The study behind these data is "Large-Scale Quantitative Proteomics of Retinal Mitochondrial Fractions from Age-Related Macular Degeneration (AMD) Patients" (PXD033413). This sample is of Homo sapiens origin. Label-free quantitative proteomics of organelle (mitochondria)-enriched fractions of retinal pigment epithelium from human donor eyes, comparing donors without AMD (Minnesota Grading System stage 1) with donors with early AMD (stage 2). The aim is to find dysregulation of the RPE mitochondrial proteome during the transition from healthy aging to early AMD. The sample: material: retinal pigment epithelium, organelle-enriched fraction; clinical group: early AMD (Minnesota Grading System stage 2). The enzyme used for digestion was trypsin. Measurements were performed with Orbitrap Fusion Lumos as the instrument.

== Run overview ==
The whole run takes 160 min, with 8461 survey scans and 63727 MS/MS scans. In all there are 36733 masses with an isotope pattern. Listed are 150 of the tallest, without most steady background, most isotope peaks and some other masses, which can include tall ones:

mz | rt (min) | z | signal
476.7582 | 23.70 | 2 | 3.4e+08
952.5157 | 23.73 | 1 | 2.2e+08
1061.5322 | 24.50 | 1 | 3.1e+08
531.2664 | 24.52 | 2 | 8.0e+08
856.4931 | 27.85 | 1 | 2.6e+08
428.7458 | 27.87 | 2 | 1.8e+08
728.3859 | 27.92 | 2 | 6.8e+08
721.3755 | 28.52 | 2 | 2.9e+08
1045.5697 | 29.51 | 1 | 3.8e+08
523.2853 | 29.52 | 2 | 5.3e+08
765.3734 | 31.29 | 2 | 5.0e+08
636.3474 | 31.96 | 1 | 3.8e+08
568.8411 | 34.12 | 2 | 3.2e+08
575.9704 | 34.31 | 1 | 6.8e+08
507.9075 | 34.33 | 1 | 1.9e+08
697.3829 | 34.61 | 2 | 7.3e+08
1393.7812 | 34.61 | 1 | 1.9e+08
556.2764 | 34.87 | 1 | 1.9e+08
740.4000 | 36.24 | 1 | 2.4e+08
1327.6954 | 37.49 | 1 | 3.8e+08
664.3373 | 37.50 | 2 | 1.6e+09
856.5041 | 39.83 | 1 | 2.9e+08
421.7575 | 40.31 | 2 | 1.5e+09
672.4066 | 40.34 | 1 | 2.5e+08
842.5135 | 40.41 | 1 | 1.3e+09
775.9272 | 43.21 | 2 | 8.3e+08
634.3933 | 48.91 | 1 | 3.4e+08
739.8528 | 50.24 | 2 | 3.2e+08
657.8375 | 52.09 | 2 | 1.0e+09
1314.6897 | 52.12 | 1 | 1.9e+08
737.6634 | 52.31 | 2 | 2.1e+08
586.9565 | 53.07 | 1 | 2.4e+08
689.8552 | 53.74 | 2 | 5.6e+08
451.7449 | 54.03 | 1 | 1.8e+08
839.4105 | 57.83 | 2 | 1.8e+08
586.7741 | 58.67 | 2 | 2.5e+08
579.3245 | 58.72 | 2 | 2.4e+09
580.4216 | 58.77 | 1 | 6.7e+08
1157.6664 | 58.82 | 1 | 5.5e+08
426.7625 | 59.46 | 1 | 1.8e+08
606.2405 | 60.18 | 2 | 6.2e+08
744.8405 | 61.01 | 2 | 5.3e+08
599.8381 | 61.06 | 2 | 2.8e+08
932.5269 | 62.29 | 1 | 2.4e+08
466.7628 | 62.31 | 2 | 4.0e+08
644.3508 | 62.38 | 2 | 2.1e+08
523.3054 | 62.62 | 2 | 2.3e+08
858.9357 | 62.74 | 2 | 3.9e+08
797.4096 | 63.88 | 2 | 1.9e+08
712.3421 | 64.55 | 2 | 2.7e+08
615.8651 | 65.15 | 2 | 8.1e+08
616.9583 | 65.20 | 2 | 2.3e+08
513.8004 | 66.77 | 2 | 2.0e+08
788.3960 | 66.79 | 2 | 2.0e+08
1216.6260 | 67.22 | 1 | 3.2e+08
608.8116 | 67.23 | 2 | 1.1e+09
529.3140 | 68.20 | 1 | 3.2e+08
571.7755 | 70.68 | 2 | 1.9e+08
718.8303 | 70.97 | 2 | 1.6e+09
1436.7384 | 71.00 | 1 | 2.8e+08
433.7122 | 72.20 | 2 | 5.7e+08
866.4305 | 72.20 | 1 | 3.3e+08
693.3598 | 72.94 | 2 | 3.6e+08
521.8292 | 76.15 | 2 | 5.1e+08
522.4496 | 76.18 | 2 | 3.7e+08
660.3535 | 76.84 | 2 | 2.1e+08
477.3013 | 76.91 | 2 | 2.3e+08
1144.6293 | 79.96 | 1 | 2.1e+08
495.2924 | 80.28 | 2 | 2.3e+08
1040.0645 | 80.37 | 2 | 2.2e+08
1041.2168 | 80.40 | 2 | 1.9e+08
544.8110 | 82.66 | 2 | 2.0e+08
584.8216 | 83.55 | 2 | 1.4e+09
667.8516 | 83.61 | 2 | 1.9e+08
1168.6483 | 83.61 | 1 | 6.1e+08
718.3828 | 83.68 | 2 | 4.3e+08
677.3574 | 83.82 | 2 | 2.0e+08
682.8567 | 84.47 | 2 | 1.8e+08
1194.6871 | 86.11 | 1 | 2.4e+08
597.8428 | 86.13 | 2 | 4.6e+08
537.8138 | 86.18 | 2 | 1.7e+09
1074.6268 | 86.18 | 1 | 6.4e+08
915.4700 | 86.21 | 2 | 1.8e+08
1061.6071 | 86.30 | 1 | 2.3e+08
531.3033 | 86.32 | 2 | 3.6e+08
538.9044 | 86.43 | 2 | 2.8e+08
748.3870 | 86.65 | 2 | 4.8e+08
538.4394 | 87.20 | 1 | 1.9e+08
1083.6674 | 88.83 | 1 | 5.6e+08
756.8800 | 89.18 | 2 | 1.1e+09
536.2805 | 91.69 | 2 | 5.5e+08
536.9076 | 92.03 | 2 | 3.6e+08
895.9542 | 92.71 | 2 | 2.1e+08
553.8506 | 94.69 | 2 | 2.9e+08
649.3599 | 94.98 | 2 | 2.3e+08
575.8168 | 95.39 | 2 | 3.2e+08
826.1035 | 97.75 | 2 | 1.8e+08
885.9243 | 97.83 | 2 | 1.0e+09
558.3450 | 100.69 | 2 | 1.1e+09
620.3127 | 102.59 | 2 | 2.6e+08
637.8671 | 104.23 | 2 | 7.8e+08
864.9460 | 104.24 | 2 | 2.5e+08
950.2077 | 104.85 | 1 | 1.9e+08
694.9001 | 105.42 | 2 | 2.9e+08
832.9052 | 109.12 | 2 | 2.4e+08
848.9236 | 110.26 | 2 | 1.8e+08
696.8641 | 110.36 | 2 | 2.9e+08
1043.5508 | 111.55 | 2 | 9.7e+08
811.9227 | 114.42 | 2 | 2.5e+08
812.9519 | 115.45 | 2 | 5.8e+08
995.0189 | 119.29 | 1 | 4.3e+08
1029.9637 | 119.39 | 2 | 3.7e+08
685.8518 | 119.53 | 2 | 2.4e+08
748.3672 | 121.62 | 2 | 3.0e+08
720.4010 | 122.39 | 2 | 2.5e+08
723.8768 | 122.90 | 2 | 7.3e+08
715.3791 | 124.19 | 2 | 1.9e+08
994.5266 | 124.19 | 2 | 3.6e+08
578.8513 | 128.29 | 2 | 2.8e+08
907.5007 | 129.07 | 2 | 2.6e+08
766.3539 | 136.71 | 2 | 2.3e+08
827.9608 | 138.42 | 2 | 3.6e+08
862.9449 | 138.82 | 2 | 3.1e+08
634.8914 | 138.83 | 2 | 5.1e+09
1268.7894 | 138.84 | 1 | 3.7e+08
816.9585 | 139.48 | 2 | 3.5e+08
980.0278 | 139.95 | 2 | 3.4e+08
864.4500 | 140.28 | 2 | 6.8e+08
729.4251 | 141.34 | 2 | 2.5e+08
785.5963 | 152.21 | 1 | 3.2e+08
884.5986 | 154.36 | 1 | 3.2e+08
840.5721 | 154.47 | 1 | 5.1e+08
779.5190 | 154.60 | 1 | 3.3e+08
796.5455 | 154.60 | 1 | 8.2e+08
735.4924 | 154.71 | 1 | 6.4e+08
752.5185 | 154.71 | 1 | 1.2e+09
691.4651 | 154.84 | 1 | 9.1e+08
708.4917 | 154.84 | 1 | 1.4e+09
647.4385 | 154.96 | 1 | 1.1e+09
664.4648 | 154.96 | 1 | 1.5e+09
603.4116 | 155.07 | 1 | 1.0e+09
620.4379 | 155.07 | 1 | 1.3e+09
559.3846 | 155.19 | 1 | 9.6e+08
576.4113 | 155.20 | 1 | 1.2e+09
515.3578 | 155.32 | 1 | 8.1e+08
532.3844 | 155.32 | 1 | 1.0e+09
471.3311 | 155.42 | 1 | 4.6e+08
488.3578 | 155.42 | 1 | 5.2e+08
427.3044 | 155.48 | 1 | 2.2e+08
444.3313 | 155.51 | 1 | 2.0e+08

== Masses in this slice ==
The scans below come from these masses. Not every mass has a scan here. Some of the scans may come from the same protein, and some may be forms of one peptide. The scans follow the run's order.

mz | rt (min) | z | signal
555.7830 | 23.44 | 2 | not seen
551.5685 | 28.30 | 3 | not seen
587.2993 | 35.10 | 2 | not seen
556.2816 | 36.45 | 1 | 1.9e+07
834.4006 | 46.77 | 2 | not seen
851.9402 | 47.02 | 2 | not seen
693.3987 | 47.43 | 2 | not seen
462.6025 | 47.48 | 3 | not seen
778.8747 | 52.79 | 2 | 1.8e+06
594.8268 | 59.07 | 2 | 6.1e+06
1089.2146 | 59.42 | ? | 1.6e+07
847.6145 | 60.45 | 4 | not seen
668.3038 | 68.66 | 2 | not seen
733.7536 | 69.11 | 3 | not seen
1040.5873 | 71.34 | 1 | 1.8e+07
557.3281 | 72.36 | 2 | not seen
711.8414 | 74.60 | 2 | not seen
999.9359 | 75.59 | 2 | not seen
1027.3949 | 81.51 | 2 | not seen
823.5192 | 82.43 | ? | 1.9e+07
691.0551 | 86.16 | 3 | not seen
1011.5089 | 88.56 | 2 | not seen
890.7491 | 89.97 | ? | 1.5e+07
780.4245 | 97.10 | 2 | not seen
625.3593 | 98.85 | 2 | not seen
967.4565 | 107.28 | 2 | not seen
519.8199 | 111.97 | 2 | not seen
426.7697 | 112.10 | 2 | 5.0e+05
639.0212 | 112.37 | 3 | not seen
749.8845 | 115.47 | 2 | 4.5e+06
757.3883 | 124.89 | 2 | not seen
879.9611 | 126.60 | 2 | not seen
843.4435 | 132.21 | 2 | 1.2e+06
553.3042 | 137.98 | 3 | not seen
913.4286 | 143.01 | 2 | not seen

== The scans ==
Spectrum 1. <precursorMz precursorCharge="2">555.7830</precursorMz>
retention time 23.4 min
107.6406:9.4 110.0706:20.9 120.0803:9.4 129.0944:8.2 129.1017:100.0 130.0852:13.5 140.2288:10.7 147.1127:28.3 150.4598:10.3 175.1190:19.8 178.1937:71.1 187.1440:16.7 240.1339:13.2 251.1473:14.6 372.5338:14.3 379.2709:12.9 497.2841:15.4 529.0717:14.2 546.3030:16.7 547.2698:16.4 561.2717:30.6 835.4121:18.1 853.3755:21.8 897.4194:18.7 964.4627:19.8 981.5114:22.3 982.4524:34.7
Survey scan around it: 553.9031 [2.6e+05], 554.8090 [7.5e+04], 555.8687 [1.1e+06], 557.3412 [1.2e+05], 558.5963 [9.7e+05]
Peptide call: KGYQGAMVEK [90%]
Peaks accounted for: y1 147.1127, y9 982.4524, b8 835.4121, b9 964.4627, y1-18 129.1017, y1-17 130.0852, p-17^2 547.2698

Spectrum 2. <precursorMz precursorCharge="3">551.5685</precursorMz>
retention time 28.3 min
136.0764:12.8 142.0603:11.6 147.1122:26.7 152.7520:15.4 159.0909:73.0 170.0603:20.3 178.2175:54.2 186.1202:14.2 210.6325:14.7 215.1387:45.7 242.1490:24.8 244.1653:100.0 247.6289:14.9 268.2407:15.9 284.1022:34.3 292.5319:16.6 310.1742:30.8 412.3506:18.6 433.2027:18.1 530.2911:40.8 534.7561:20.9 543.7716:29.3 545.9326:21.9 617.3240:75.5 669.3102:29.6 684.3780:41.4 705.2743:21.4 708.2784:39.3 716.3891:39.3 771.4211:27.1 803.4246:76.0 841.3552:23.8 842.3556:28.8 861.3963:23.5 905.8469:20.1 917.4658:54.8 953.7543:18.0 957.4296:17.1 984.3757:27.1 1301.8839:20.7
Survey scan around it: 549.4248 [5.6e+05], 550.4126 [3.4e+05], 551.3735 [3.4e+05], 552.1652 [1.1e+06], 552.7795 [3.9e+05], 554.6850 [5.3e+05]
Peptide call: C(+57.02)DRFEFEC(+57.02)HQPK [90%]
Peaks accounted for: y1 147.1122, y2 244.1653, y5 669.3102, b5 708.2784, b7 984.3757, b10^2 705.2743
Probable second peptide in the scan: WNSVSPASAGK [z=2] - y6 530.2911, y7 617.3240, y8 716.3891, y9 803.4246, y10 917.4658

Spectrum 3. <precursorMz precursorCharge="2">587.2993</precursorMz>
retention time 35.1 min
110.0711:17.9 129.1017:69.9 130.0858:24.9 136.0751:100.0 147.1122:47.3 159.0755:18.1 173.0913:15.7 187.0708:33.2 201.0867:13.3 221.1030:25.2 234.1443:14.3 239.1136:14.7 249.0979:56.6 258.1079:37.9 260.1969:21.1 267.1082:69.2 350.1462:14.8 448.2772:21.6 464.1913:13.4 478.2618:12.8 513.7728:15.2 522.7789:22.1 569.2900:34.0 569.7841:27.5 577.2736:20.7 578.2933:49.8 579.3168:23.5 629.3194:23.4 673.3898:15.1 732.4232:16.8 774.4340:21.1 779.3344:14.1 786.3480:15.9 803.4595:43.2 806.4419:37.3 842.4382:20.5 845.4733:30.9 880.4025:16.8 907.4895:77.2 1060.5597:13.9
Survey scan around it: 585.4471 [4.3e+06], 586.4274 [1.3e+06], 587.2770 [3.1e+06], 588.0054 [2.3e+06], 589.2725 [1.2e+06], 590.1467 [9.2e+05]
Peptide call: EHTNLMSTLK [99%]
Peaks accounted for: y1 147.1122, y2 260.1969, y4 448.2772, y5 579.3168, y7 806.4419, y8 907.4895, y9^2 522.7789, b2 267.1082, y1-18 129.1017, y1-17 130.0858, y9-18^2 513.7728, b2-18 249.0979, b3-18 350.1462, b4-18 464.1913, b5-18 577.2736, a2 239.1136, p-18^2 578.2933, imm H 110.0711

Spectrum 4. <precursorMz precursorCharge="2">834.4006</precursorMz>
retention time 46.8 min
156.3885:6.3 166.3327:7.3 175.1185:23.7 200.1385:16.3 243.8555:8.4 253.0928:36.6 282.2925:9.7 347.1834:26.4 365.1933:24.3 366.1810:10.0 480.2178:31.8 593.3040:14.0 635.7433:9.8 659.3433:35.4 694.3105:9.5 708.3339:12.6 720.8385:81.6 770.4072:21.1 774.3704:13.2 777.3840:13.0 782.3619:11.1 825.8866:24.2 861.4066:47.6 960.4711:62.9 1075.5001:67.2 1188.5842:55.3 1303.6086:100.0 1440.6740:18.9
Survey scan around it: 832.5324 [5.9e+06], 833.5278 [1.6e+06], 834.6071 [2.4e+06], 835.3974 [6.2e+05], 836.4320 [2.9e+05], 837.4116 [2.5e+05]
Peptide call: NLHDLDVSDNQLER [99%]
Peaks accounted for: y1 175.1185, y5 659.3433, y6 774.3704, y7 861.4066, y8 960.4711, y9 1075.5001, y10 1188.5842, y11 1303.6086, y12 1440.6740, y12^2 720.8385, y13^2 777.3840, b3 365.1933, b4 480.2178, b5 593.3040, b6 708.3339, b3-18 347.1834, a2 200.1385, p-17^2 825.8866, int(HD) 253.0928

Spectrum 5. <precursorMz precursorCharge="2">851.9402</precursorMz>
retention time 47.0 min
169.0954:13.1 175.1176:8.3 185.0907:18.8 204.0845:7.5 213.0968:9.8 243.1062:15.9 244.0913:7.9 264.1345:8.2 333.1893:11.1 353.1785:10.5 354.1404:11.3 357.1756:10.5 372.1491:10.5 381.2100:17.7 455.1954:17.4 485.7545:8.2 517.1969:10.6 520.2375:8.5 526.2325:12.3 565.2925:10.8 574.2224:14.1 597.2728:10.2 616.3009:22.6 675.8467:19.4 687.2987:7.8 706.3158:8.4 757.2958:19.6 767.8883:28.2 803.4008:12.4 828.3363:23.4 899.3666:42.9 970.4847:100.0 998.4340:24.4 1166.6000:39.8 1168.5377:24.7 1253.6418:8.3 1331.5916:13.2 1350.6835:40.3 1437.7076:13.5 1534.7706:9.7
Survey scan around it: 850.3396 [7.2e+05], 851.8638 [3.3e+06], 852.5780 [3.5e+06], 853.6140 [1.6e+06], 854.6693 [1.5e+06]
Peptide call: PAPSPSPVPGTVPGASER [99%]
Peaks accounted for: y1 175.1176, y6 616.3009, y10 970.4847, y10^2 485.7545, y12 1166.6000, y13 1253.6418, y14 1350.6835, y14^2 675.8467, y15 1437.7076, y16 1534.7706, y16^2 767.8883, y17^2 803.4008, b2 169.0954, b4 353.1785, int(PS) 185.0907, int(PSPV) 381.2100, int(PSPSPV) 565.2925

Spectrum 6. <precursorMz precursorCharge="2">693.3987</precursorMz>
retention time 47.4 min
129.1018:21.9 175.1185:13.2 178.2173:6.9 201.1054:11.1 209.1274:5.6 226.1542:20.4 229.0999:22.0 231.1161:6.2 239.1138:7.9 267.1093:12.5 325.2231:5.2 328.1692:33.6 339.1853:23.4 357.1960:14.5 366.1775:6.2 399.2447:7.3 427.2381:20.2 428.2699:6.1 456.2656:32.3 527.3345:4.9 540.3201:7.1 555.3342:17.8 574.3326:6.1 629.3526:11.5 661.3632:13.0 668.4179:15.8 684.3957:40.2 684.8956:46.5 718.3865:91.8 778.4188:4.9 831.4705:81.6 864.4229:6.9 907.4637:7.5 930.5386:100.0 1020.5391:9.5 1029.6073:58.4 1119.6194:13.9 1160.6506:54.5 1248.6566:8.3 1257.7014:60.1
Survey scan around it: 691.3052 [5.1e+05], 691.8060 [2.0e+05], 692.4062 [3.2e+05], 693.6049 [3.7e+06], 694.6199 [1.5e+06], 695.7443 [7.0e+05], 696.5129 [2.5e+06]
Peptide call: KPMVVLGSSALQR [99%]
Peaks accounted for: y1 175.1185, y5 574.3326, y6 661.3632, y7 718.3865, y8 831.4705, y9 930.5386, y10 1029.6073, y11 1160.6506, y12 1257.7014, y12^2 629.3526, b2 226.1542, b3 357.1960, b4 456.2656, b5 555.3342, b6 668.4179, b2-17 209.1274, b3-18 339.1853, a4 428.2699, a5 527.3345, p-18^2 684.3957, int(PM-28) 201.1054, int(PM) 229.0999, int(MV) 231.1161, int(PMV) 328.1692, int(PMVV) 427.2381, int(PMVVL) 540.3201, p-18^2 isotope 684.8956

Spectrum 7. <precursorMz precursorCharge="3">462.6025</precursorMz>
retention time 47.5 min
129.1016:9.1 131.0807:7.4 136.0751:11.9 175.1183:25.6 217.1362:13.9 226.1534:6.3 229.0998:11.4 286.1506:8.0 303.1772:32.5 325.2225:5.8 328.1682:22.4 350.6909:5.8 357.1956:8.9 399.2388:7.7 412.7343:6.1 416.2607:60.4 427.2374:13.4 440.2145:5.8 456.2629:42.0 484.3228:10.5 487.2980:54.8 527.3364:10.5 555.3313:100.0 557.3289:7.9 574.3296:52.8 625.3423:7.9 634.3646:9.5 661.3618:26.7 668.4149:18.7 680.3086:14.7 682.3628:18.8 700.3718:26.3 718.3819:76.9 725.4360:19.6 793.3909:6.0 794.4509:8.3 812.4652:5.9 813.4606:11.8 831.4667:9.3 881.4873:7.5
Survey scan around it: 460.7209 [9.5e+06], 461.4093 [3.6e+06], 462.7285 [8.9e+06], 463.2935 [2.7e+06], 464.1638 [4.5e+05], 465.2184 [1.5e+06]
Same neutral mass as scan 6, in a different charge state and at about the same time. Shared peaks include that scan's b4, b5, b6, y1, y5, y6, y7 and y8.
Peptide call: KPMVVLGSSALQR [99%]
Peaks accounted for: y1 175.1183, y2 303.1772, y3 416.2607, y4 487.2980, y5 574.3296, y6 661.3618, y7 718.3819, y8 831.4667, b2 226.1534, b3 357.1956, b4 456.2629, b5 555.3313, b6 668.4149, b7 725.4360, b8 812.4652, y2-17 286.1506, y3-17 399.2388, y7-18 700.3718, y7-18^2 350.6909, y8-18 813.4606, b8-18 794.4509, b9-18 881.4873, a5 527.3364, int(PM) 229.0998, int(PMV) 328.1682, int(PMVV) 427.2374

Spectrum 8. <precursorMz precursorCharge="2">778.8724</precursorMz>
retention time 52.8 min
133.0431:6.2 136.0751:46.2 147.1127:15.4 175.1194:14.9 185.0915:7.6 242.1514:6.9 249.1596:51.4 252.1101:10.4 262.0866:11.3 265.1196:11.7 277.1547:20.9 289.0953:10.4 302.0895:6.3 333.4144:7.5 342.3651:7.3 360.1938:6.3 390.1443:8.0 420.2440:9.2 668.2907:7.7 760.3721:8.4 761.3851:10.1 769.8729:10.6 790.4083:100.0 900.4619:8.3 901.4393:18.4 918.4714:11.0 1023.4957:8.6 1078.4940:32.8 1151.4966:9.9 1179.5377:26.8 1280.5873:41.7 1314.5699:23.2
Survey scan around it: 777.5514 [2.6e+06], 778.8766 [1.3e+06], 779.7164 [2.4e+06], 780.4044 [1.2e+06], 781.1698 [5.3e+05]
Peptide call: IYTTC(+57.02)QPSWSSVK [99%]
Peaks accounted for: y1 147.1127, y4 420.2440, y7 790.4083, y8 918.4714, y9 1078.4940, y10 1179.5377, y11 1280.5873, b2 277.1547, y8-18 900.4619, y8-17 901.4393, b3-18 360.1938, a2 249.1596, p-18^2 769.8729, int(PS) 185.0915, int(TC(+57.02)) 262.0866, int(YT) 265.1196, int(C(+57.02)Q) 289.0953, int(TC(+57.02)Q) 390.1443, imm C(cam) 133.0431, imm Y 136.0751

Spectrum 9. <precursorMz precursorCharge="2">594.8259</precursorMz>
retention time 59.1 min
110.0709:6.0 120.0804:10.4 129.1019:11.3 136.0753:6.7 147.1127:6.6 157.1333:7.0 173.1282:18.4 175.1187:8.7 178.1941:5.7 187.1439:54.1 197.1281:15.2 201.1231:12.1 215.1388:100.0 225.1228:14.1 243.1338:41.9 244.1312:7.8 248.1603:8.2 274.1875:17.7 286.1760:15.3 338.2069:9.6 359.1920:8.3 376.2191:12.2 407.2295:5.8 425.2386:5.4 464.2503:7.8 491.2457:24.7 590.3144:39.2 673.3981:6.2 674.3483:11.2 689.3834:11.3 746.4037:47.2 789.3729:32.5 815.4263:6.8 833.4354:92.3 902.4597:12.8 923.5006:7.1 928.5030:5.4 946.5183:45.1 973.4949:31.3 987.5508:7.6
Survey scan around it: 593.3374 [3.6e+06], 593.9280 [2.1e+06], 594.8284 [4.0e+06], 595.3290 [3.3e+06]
Peptide call: ELLSGVVDQTK [99%]
Peaks accounted for: y1 147.1127, y2 248.1603, y3 376.2191, y4 491.2457, y5 590.3144, y6 689.3834, y7 746.4037, y8 833.4354, y9 946.5183, b2 243.1338, y1-18 129.1019, y3-17 359.1920, y8-18 815.4263, y9-18 928.5030, b2-18 225.1228, b3-18 338.2069, b4-18 425.2386, a2 215.1388, int(LS-28) 173.1282, int(LS) 201.1231, int(SGV) 244.1312

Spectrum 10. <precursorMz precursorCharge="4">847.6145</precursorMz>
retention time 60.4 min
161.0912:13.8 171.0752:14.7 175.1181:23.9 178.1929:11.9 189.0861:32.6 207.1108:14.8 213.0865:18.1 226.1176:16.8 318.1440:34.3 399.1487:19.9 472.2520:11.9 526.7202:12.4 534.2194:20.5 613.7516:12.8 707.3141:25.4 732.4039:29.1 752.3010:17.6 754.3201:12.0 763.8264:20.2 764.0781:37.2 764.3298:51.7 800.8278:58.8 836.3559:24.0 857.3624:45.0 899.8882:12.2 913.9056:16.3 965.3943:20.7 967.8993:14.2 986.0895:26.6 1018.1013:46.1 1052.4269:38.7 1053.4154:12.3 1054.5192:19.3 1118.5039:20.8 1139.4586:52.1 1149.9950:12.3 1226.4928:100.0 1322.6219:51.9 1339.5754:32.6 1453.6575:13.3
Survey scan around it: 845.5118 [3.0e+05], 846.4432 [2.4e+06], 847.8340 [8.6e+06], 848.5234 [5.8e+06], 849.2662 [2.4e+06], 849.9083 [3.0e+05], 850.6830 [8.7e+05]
Peptide call: TSFPDADAFHHQVHDDDLLSSSEEEC(+57.02)KDR [90%]
Peaks accounted for: y1 175.1181, y5 707.3141, y6 836.3559, y7 965.3943, y8 1052.4269, y8^2 526.7202, y9 1139.4586, y10 1226.4928, y10^2 613.7516, y11 1339.5754, y16^2 967.8993, y19^2 1149.9950, y26^3 1018.1013, y26^4 763.8264, b2 189.0861, b13 1453.6575, b2-18 171.0752, b3-18 318.1440, a2 161.0912, int(PD) 213.0865, int(PDAD) 399.1487, y26^4 isotope 764.0781, y26^4 2nd isotope 764.3298

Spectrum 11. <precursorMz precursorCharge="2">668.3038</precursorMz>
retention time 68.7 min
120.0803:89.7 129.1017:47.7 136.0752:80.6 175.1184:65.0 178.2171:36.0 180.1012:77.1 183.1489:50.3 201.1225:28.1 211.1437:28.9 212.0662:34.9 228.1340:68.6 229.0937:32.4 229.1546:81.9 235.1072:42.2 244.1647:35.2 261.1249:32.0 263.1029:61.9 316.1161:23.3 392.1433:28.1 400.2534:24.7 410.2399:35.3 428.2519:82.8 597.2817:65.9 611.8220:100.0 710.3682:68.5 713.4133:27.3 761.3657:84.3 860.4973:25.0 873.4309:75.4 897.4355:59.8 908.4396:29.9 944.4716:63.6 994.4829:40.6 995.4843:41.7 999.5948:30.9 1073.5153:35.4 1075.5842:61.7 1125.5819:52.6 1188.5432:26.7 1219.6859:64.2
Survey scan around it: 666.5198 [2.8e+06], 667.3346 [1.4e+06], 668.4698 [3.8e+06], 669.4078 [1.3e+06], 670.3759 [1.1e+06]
Peptide call: FDEAYIYMQR [99%]
Peaks accounted for: y1 175.1184, y4 597.2817, y5 710.3682, y6 873.4309, y7 944.4716, y8 1073.5153, y9 1188.5432, b2 263.1029, b3 392.1433, a2 235.1072, int(DEA) 316.1161, imm F 120.0803, imm Y 136.0752

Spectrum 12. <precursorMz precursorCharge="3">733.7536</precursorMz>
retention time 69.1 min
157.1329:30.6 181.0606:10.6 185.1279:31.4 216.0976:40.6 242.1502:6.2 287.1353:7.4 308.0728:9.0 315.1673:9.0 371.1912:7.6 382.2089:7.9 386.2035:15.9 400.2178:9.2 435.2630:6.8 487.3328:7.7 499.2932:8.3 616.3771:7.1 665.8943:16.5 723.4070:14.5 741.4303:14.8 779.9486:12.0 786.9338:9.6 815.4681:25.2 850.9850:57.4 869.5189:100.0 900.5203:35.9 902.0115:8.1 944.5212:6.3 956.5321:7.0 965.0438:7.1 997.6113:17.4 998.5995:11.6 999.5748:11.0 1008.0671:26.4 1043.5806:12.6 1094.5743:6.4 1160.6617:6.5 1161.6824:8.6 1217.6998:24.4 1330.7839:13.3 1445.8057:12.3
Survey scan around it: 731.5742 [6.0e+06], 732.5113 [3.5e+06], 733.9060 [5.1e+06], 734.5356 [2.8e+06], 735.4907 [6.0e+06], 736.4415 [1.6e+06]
Peptide call: IASQVAALDLGYKPGVEAIRK [99%]
Peaks accounted for: y4 487.3328, y5 616.3771, y8 869.5189, y8^2 435.2630, y9 997.6113, y11 1217.6998, y12 1330.7839, y12^2 665.8943, y13 1445.8057, y13^2 723.4070, y14^2 779.9486, y15^2 815.4681, y16^2 850.9850, y17^2 900.5203, y19^2 1008.0671, y20^2 1043.5806, b2 185.1279, b4 400.2178, b4-18 382.2089, a2 157.1329, int(SQ) 216.0976, int(VAA) 242.1502, int(ASQ) 287.1353, int(SQV) 315.1673, int(AALD) 371.1912, int(ASQV) 386.2035

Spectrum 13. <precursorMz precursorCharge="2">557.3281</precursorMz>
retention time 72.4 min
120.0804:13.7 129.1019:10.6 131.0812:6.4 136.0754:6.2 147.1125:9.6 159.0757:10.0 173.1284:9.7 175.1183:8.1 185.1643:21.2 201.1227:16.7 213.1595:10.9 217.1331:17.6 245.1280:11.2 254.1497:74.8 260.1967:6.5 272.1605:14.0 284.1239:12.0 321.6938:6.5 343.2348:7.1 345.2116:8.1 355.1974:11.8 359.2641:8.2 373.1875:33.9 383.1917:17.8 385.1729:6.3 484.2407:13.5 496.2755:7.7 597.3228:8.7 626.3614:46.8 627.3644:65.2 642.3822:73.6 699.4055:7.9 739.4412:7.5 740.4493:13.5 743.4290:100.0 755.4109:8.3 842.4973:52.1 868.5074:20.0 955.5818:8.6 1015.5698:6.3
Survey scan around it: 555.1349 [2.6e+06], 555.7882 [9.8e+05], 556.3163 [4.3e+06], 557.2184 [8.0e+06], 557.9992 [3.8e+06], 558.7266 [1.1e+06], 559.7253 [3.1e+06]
Peptide call: ASLVTPADVIK [99%]
Peaks accounted for: y1 147.1125, y2 260.1967, y3 359.2641, y6 642.3822, y6^2 321.6938, y7 743.4290, y8 842.4973, y9 955.5818, b2 159.0757, b3 272.1605, y1-18 129.1019, b3-18 254.1497, a2 131.0812, int(SL-28) 173.1284, int(LV-28) 185.1643, int(SL) 201.1227, int(LV) 213.1595, int(PAD) 284.1239, int(PADV) 383.1917, int(TPAD) 385.1729, int(PADVI) 496.2755

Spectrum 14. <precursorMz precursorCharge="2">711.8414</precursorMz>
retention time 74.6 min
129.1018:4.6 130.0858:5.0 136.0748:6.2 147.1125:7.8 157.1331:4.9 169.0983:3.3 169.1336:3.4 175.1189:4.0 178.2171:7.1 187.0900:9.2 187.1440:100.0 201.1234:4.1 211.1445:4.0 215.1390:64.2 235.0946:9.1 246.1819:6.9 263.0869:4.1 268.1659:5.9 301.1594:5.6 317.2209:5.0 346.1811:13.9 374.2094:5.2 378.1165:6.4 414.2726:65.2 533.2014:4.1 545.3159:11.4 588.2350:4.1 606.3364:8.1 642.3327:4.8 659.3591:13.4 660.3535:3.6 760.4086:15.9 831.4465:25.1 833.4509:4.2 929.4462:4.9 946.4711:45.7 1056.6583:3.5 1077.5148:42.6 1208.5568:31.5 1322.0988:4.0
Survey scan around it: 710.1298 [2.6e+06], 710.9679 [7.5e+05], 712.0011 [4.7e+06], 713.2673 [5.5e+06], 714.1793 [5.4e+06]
Peptide call: TLMMDATNMPAVK [99%]
Peaks accounted for: y1 147.1125, y2 246.1819, y3 317.2209, y4 414.2726, y5 545.3159, y6 659.3591, y7 760.4086, y8 831.4465, y9 946.4711, y10 1077.5148, y11 1208.5568, b2 215.1390, b3 346.1811, y1-18 129.1018, y1-17 130.0858, y6-17 642.3327, y9-17 929.4462, a2 187.1440, int(PA) 169.0983, int(PAV) 268.1659, int(MMD) 378.1165

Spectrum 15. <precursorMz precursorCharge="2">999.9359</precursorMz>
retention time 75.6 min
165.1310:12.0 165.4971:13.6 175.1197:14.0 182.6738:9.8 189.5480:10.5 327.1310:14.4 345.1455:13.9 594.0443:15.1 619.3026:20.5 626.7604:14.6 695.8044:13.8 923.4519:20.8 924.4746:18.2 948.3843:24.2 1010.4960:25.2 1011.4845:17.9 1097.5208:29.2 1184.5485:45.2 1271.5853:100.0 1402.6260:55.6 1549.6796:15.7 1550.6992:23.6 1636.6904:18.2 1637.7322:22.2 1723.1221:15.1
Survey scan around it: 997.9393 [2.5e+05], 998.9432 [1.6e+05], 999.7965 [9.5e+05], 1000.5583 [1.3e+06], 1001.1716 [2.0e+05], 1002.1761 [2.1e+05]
Peptide call: SSSTSFMSSSSSSSSWLTR [90%]
Peaks accounted for: y1 175.1197, y8 923.4519, y9 1010.4960, y10 1097.5208, y11 1184.5485, y12 1271.5853, y13 1402.6260, y14 1549.6796, b4-18 345.1455

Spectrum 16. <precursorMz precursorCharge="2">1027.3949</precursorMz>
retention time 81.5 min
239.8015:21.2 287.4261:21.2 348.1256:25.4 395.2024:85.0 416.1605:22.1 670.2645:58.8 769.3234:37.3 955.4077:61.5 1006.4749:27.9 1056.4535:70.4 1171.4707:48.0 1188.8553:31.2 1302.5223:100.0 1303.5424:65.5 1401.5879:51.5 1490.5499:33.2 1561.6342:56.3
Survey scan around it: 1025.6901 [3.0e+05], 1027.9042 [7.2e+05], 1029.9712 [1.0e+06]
Peptide call: C(+57.02)SSGTC(+57.02)VMDTWVC(+57.02)DGYR [99%]
Peaks accounted for: y3 395.2024, y5 670.2645, y6 769.3234, y7 955.4077, y8 1056.4535, y9 1171.4707, y10 1302.5223, y11 1401.5879, y12 1561.6342

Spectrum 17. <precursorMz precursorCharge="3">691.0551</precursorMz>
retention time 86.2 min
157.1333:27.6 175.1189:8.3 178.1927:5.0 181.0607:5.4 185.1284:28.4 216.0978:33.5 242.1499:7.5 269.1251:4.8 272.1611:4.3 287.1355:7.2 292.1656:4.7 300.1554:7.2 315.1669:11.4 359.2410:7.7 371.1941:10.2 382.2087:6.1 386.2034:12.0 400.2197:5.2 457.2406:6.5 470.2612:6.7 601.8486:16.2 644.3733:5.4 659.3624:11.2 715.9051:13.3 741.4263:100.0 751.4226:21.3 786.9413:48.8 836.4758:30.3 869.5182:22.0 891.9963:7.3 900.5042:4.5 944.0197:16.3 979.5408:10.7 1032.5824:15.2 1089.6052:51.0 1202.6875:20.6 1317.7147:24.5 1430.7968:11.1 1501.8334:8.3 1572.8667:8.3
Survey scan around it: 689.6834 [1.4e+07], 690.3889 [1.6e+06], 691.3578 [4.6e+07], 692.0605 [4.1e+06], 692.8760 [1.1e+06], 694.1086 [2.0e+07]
Against scan 12, this peptide measures about 128.10 Da lighter. The peaks in common include that scan's b2 and b4. Moved by the same mass: that scan's y4 to 359.2410 (y3 here), y8 to 741.4263 (y7 here), y9 to 869.5182 (y8 here), y11 to 1089.6052 (y10 here), y12 to 1202.6875 (y11 here).
Peptide call: IASQVAALDLGYKPGVEAIR [99%]
Peaks accounted for: y1 175.1189, y3 359.2410, y6 644.3733, y7 741.4263, y8 869.5182, y9 1032.5824, y10 1089.6052, y11 1202.6875, y11^2 601.8486, y12 1317.7147, y12^2 659.3624, y13 1430.7968, y13^2 715.9051, y14 1501.8334, y14^2 751.4226, y15 1572.8667, y15^2 786.9413, y16^2 836.4758, y17^2 900.5042, y18^2 944.0197, y19^2 979.5408, b2 185.1284, b3 272.1611, b4 400.2197, y17-17^2 891.9963, b4-18 382.2087, a2 157.1333, int(SQ) 216.0978, int(VAA) 242.1499, int(ASQ-18) 269.1251, int(ASQ) 287.1355, int(YK) 292.1656, int(ALD) 300.1554, int(SQV) 315.1669, int(AALD) 371.1941, int(ASQV) 386.2034

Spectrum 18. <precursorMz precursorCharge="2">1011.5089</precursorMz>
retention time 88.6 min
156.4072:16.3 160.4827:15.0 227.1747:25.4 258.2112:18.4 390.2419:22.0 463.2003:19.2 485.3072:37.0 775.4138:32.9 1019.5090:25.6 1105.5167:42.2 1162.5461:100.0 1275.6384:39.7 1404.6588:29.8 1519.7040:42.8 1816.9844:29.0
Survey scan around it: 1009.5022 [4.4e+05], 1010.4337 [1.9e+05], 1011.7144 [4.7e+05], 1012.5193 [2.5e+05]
Peptide call: ILLYDELGSGADASATQAAR [90%]
Peaks accounted for: y8 775.4138, y12 1105.5167, y13 1162.5461, y14 1275.6384, y15 1404.6588, y16 1519.7040, b2 227.1747, b4-18 485.3072, int(LLY) 390.2419

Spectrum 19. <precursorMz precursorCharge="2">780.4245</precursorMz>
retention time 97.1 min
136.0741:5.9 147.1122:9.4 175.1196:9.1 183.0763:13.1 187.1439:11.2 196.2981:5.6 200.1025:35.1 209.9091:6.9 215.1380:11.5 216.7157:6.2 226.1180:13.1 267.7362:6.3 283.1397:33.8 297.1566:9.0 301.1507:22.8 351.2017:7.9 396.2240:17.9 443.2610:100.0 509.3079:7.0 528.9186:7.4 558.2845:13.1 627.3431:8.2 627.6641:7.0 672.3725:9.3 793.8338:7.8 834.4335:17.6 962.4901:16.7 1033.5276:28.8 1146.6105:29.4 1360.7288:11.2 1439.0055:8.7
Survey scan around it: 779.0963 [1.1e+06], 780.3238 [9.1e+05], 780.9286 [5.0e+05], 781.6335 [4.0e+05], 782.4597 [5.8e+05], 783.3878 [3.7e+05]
Peptide call: AQTILAQYLDPQAK [99%]
Peaks accounted for: y1 147.1122, y4 443.2610, y5 558.2845, y7 834.4335, y8 962.4901, y9 1033.5276, y10 1146.6105, y12 1360.7288, b2 200.1025, b3 301.1507, b2-17 183.0763, b3-18 283.1397, b4-18 396.2240, b5-18 509.3079, int(TI-28) 187.1439, int(TI) 215.1380, int(PQ) 226.1180, int(PQA) 297.1566, imm Y 136.0741

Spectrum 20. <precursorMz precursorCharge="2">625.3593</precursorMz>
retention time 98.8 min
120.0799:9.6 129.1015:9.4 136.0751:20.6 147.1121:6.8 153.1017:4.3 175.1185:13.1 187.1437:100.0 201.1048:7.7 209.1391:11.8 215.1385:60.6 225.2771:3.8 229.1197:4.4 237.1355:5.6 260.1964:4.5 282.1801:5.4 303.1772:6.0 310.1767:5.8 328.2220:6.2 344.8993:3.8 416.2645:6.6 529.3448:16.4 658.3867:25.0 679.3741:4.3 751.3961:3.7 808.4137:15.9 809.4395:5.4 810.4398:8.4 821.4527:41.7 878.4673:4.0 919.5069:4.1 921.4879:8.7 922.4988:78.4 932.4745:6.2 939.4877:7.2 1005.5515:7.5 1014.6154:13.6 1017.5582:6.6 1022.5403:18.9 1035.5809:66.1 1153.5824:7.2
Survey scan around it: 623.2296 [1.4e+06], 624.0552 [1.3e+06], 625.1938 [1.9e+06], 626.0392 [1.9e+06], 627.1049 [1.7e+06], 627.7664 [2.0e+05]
Peptide call: TLLTYELLQR [99%]
Peaks accounted for: y1 175.1185, y2 303.1772, y3 416.2645, y4 529.3448, y5 658.3867, y6 821.4527, y7 922.4988, y8 1035.5809, b2 215.1385, b3 328.2220, a2 187.1437, imm Y 136.0751

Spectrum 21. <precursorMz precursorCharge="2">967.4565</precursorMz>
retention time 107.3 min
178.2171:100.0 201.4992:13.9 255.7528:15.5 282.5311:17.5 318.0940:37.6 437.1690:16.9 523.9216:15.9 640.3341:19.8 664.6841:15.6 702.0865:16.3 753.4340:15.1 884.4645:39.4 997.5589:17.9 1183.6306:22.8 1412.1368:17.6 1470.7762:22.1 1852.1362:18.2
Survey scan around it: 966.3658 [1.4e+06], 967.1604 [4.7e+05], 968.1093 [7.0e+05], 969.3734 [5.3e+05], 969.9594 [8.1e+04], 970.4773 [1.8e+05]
Peptide call: SDDFGQTWIMIQEHVK [90%]
Peaks accounted for: y5 640.3341, y6 753.4340, y7 884.4645, y8 997.5589, y9 1183.6306, b3 318.0940

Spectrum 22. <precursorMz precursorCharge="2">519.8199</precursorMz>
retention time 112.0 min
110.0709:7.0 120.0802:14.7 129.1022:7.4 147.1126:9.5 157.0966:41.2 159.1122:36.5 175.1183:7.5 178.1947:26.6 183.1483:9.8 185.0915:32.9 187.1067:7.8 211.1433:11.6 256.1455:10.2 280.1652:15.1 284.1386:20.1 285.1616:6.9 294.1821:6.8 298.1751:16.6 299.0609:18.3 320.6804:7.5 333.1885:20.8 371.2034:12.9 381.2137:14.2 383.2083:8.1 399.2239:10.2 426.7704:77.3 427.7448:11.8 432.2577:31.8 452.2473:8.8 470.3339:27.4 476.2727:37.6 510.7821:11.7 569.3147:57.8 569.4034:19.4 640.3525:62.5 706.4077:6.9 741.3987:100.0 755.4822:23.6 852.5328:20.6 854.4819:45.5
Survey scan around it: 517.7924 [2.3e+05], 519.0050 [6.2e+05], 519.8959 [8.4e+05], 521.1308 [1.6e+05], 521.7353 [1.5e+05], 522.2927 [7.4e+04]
Peptide call: SVPWVPILK [99%]
Peaks accounted for: y1 147.1126, y4 470.3339, y5 569.4034, y6 755.4822, y7 852.5328, y7^2 426.7704, b2 187.1067, y1-18 129.1022, a2 159.1122, int(VPW) 383.2083

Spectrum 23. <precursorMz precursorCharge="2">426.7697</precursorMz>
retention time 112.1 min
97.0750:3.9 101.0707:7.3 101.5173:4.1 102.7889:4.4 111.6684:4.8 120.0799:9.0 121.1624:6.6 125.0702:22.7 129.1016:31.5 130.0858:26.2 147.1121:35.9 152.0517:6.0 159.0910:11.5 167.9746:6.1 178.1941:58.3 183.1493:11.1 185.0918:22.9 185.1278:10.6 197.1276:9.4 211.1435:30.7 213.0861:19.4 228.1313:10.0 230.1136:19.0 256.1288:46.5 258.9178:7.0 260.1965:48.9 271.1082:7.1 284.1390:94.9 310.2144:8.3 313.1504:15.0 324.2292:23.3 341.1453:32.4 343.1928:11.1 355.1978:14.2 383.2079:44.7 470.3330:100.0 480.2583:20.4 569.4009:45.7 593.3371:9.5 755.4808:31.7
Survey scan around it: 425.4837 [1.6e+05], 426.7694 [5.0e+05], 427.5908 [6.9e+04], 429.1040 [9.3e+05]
Compared with scan 22, the neutral mass is about 186.10 Da lighter. Recurring here: that scan's y1, y4, y5 and y6.
Peptide call: PWVPILK [99%]
Peaks accounted for: y1 147.1121, y2 260.1965, y4 470.3330, y5 569.4009, y6 755.4808, b2 284.1390, b3 383.2079, b4 480.2583, y1-18 129.1016, y1-17 130.0858, int(PI-28) 183.1493, int(VP) 197.1276, int(PI) 211.1435, int(VPI) 310.2144, int(PIL) 324.2292, imm W 159.0910

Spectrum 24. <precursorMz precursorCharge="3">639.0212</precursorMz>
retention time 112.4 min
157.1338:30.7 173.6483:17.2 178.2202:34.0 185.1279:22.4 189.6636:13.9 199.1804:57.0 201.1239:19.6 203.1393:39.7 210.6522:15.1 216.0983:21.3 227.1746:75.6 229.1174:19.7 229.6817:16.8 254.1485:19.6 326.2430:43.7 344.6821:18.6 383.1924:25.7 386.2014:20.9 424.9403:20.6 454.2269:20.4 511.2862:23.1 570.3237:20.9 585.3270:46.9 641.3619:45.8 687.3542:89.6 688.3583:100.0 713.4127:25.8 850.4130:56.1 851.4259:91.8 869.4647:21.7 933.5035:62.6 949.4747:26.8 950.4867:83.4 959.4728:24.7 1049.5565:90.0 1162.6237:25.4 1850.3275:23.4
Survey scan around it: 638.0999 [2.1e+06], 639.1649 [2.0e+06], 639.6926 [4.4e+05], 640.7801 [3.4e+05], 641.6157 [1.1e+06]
Compared with scan 17, the neutral mass is about 156.10 Da lighter. Shared peaks include that scan's b2. Moved by the same mass: scan 17's y3 to 203.1393 (y2 here), y7 to 585.3270 (y6 here), y8 to 713.4127 (y7 here), y10 to 933.5035 (y9 here).
Peptide call: IASQVAALDLGYKPGVEAI [90%]
Peaks accounted for: y2 203.1393, y6 585.3270, y7 713.4127, y9 933.5035, b2 185.1279, b6 570.3237, b7 641.3619, b9 869.4647, b3-18 254.1485, b4-17 383.1924, a2 157.1338, int(ASQV) 386.2014, int(PGVEA) 454.2269

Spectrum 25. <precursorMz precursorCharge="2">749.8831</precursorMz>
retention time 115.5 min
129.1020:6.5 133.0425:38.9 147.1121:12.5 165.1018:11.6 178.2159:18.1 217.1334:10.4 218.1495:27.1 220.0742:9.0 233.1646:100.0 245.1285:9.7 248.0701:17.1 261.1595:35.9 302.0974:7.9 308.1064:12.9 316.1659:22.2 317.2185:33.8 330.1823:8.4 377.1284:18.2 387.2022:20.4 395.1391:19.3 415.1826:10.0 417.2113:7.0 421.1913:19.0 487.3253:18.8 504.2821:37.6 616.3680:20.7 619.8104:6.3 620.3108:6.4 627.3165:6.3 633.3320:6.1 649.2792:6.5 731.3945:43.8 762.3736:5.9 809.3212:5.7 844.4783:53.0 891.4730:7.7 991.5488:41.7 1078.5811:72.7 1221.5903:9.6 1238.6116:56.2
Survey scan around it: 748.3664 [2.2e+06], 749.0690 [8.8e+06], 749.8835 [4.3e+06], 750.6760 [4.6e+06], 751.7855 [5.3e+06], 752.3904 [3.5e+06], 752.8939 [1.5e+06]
Peptide call: LFC(+57.02)SFLDEGIVAK [99%]
Peaks accounted for: y1 147.1121, y2 218.1495, y3 317.2185, y5 487.3253, y6 616.3680, y7 731.3945, y8 844.4783, y9 991.5488, y10 1078.5811, y11 1238.6116, y11^2 619.8104, b2 261.1595, b3 421.1913, y1-18 129.1020, y11-17 1221.5903, a2 233.1646, int(C(+57.02)S-28) 220.0742, int(C(+57.02)S) 248.0701, int(DEG) 302.0974, int(FC(+57.02)) 308.1064, int(FC(+57.02)S-18) 377.1284, int(FC(+57.02)S) 395.1391, int(LDEG) 415.1826, imm C(cam) 133.0425, y11^2 isotope 620.3108

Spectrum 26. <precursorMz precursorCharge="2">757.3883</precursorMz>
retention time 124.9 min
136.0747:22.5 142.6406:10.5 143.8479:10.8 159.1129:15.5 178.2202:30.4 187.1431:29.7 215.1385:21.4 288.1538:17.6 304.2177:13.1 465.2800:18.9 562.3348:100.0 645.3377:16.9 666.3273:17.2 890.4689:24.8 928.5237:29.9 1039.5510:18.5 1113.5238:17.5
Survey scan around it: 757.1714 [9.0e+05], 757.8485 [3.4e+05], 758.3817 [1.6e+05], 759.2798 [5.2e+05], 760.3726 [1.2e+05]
Peptide call: SVTIC(+57.02)DYLPPHLV [90%]
Peaks accounted for: y4 465.2800, y5 562.3348, y9 1113.5238, b3 288.1538, a2 159.1129, int(TI-28) 187.1431, int(TI) 215.1385, imm Y 136.0747

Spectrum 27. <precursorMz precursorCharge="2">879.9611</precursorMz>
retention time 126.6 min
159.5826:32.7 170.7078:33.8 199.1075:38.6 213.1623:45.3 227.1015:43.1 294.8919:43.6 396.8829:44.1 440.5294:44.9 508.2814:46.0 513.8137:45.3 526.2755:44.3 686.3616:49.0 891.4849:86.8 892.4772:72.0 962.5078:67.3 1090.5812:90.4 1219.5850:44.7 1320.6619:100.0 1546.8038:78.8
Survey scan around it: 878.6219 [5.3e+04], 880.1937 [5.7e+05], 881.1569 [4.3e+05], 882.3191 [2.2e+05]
Peptide call: VIPETEQAGVLNWFR [90%]
Peaks accounted for: y7 891.4849, y8 962.5078, y9 1090.5812, y11 1320.6619, b2 213.1623

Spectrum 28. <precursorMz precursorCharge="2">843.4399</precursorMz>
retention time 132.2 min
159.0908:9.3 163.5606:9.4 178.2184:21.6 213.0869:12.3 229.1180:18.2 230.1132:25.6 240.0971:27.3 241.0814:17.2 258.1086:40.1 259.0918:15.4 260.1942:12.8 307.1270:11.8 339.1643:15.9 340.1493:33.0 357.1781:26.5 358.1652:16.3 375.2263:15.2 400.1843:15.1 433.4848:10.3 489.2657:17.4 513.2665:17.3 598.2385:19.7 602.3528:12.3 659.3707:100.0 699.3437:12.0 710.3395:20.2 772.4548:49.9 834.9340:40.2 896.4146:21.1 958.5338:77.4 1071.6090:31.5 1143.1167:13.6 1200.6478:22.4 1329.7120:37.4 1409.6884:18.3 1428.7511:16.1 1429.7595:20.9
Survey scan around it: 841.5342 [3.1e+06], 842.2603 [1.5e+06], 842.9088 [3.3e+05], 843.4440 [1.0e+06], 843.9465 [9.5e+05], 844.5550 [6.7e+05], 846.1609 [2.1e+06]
Peptide call: QEVEELWIGLNDLK [99%]
Peaks accounted for: y2 260.1942, y3 375.2263, y4 489.2657, y5 602.3528, y6 659.3707, y7 772.4548, y8 958.5338, y9 1071.6090, y10 1200.6478, y11 1329.7120, y12 1428.7511, b2 258.1086, b3 357.1781, b2-18 240.0971, b2-17 241.0814, b3-18 339.1643, b3-17 340.1493, b5-17 598.2385, b6-18 710.3395, b7-18 896.4146, a2 230.1132, p-17^2 834.9340, int(EV) 229.1180, int(EE) 259.0918, int(GLND) 400.1843, imm W 159.0908, y12 isotope 1429.7595

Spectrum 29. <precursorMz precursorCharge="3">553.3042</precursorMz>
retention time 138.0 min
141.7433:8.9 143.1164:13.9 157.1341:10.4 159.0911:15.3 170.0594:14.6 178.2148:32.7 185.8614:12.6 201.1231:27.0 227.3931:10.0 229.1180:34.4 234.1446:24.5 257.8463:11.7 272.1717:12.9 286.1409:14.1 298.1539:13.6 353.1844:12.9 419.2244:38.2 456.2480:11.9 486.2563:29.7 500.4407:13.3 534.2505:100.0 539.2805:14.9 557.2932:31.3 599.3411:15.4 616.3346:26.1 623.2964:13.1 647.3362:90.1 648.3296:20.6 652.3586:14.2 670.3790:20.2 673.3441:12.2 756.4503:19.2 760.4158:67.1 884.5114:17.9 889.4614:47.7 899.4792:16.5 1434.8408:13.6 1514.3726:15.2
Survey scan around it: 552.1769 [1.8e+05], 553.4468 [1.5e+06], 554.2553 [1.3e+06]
Peptide call: ISDLGLAVELLDGQSK [99%]
Peaks accounted for: y2 234.1446, y4 419.2244, y5 534.2505, y6 647.3362, y7 760.4158, y8 889.4614, b2 201.1231, b5 486.2563, b6 599.3411, b7 670.3790, b7-18 652.3586, int(DL) 229.1180, int(DLG) 286.1409

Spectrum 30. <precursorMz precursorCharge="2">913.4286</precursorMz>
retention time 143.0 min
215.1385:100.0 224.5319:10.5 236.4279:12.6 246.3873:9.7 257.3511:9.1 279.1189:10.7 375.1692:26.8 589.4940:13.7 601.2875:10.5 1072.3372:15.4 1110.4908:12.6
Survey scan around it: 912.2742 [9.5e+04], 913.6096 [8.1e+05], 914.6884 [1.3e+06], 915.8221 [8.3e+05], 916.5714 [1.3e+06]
Peptide call: MFMSELSGNIIDIC(+57.02)PV [90%]
Peaks accounted for: y2 215.1385, y3 375.1692, b2 279.1189, b10 1110.4908

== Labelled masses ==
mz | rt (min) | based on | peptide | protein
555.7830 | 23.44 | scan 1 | KGYQGAMVEK | GRK1
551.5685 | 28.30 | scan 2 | C(+57.02)DRFEFEC(+57.02)HQPK | SORL1
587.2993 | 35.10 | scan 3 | EHTNLMSTLK | CLUL1
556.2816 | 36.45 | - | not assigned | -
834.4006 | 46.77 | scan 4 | NLHDLDVSDNQLER | VASN
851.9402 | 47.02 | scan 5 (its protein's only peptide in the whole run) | PAPSPSPVPGTVPGASER | SLC7A10 (rests on one peptide)
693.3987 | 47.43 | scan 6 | KPMVVLGSSALQR | NDUFS1
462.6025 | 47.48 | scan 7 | KPMVVLGSSALQR | NDUFS1
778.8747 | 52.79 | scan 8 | IYTTC(+57.02)QPSWSSVK | CLUL1
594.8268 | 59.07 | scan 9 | ELLSGVVDQTK | SLC25A13
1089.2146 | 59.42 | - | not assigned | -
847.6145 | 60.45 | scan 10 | TSFPDADAFHHQVHDDDLLSSSEEEC(+57.02)KDR | EMD
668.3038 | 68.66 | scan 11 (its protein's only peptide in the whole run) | FDEAYIYMQR | TTC19 (rests on one peptide)
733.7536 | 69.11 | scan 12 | IASQVAALDLGYKPGVEAIRK | NDUFS1
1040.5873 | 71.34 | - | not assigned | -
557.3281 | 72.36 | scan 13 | ASLVTPADVIK | SLC25A13 (or a close relative)
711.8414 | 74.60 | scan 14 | TLMMDATNMPAVK | FDFT1
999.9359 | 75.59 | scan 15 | SSSTSFMSSSSSSSSWLTR | EMD
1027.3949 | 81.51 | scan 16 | C(+57.02)SSGTC(+57.02)VMDTWVC(+57.02)DGYR | SORL1
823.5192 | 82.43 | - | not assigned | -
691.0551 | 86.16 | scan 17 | IASQVAALDLGYKPGVEAIR | NDUFS1
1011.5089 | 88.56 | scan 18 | ILLYDELGSGADASATQAAR | SORL1
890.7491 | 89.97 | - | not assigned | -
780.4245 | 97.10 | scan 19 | AQTILAQYLDPQAK | GRK1
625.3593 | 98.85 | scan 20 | TLLTYELLQR | SLC25A13
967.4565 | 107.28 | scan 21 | SDDFGQTWIMIQEHVK | SORL1
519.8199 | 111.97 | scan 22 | SVPWVPILK | SLC17A5
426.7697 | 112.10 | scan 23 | PWVPILK | SLC17A5
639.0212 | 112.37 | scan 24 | IASQVAALDLGYKPGVEAI | NDUFS1
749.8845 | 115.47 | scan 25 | LFC(+57.02)SFLDEGIVAK | GRK1
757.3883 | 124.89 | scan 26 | SVTIC(+57.02)DYLPPHLV | NDUFA10
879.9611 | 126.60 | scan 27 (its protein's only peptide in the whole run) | VIPETEQAGVLNWFR | MFSD5 (rests on one peptide)
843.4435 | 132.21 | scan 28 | QEVEELWIGLNDLK | MRC2
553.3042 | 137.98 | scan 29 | ISDLGLAVELLDGQSK | GRK1
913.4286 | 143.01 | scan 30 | MFMSELSGNIIDIC(+57.02)PV | NDUFS1

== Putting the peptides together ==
- Scans 1, 19, 25 and 29: 4 peptides of Rhodopsin kinase GRK1 (GRK1, Q15835). These scans cover residues 107-133, 230-239 and 333-348 of its 563 residues.
- Scans 2, 16, 18 and 21: 4 peptides of Sortilin-related receptor (SORL1, Q92673). These scans cover residues 234-249, 1426-1442, 1471-1482 and 2113-2132 of its 2214 residues.
- Scans 3 and 8: 2 peptides of Clusterin-like protein 1 (CLUL1, Q15846). These scans cover residues 69-78 and 127-139 of its 466 residues.
- Scans 6, 7, 12, 17, 24 and 30: 5 peptides of NADH-ubiquinone oxidoreductase 75 kDa subunit, mitochondrial (NDUFS1, P28331). These scans cover residues 213-228, 471-483 and 519-539 of its 727 residues.
- Scans 9, 13 and 20: 3 peptides of Electrogenic aspartate/glutamate antiporter SLC25A13, mitochondrial (SLC25A13, Q9UJS0). These scans cover residues 59-69, 535-545 and 596-605 of its 675 residues. 1 of the peptides could also come from a close relative.
- Scans 10 and 15: 2 peptides of Emerin (EMD, P50402). These scans cover residues 122-150 and 185-203 of its 254 residues.
- Scans 22 and 23: 2 peptides of Sialin (SLC17A5, Q9NRA2). These scans cover residues 279-287 of its 495 residues.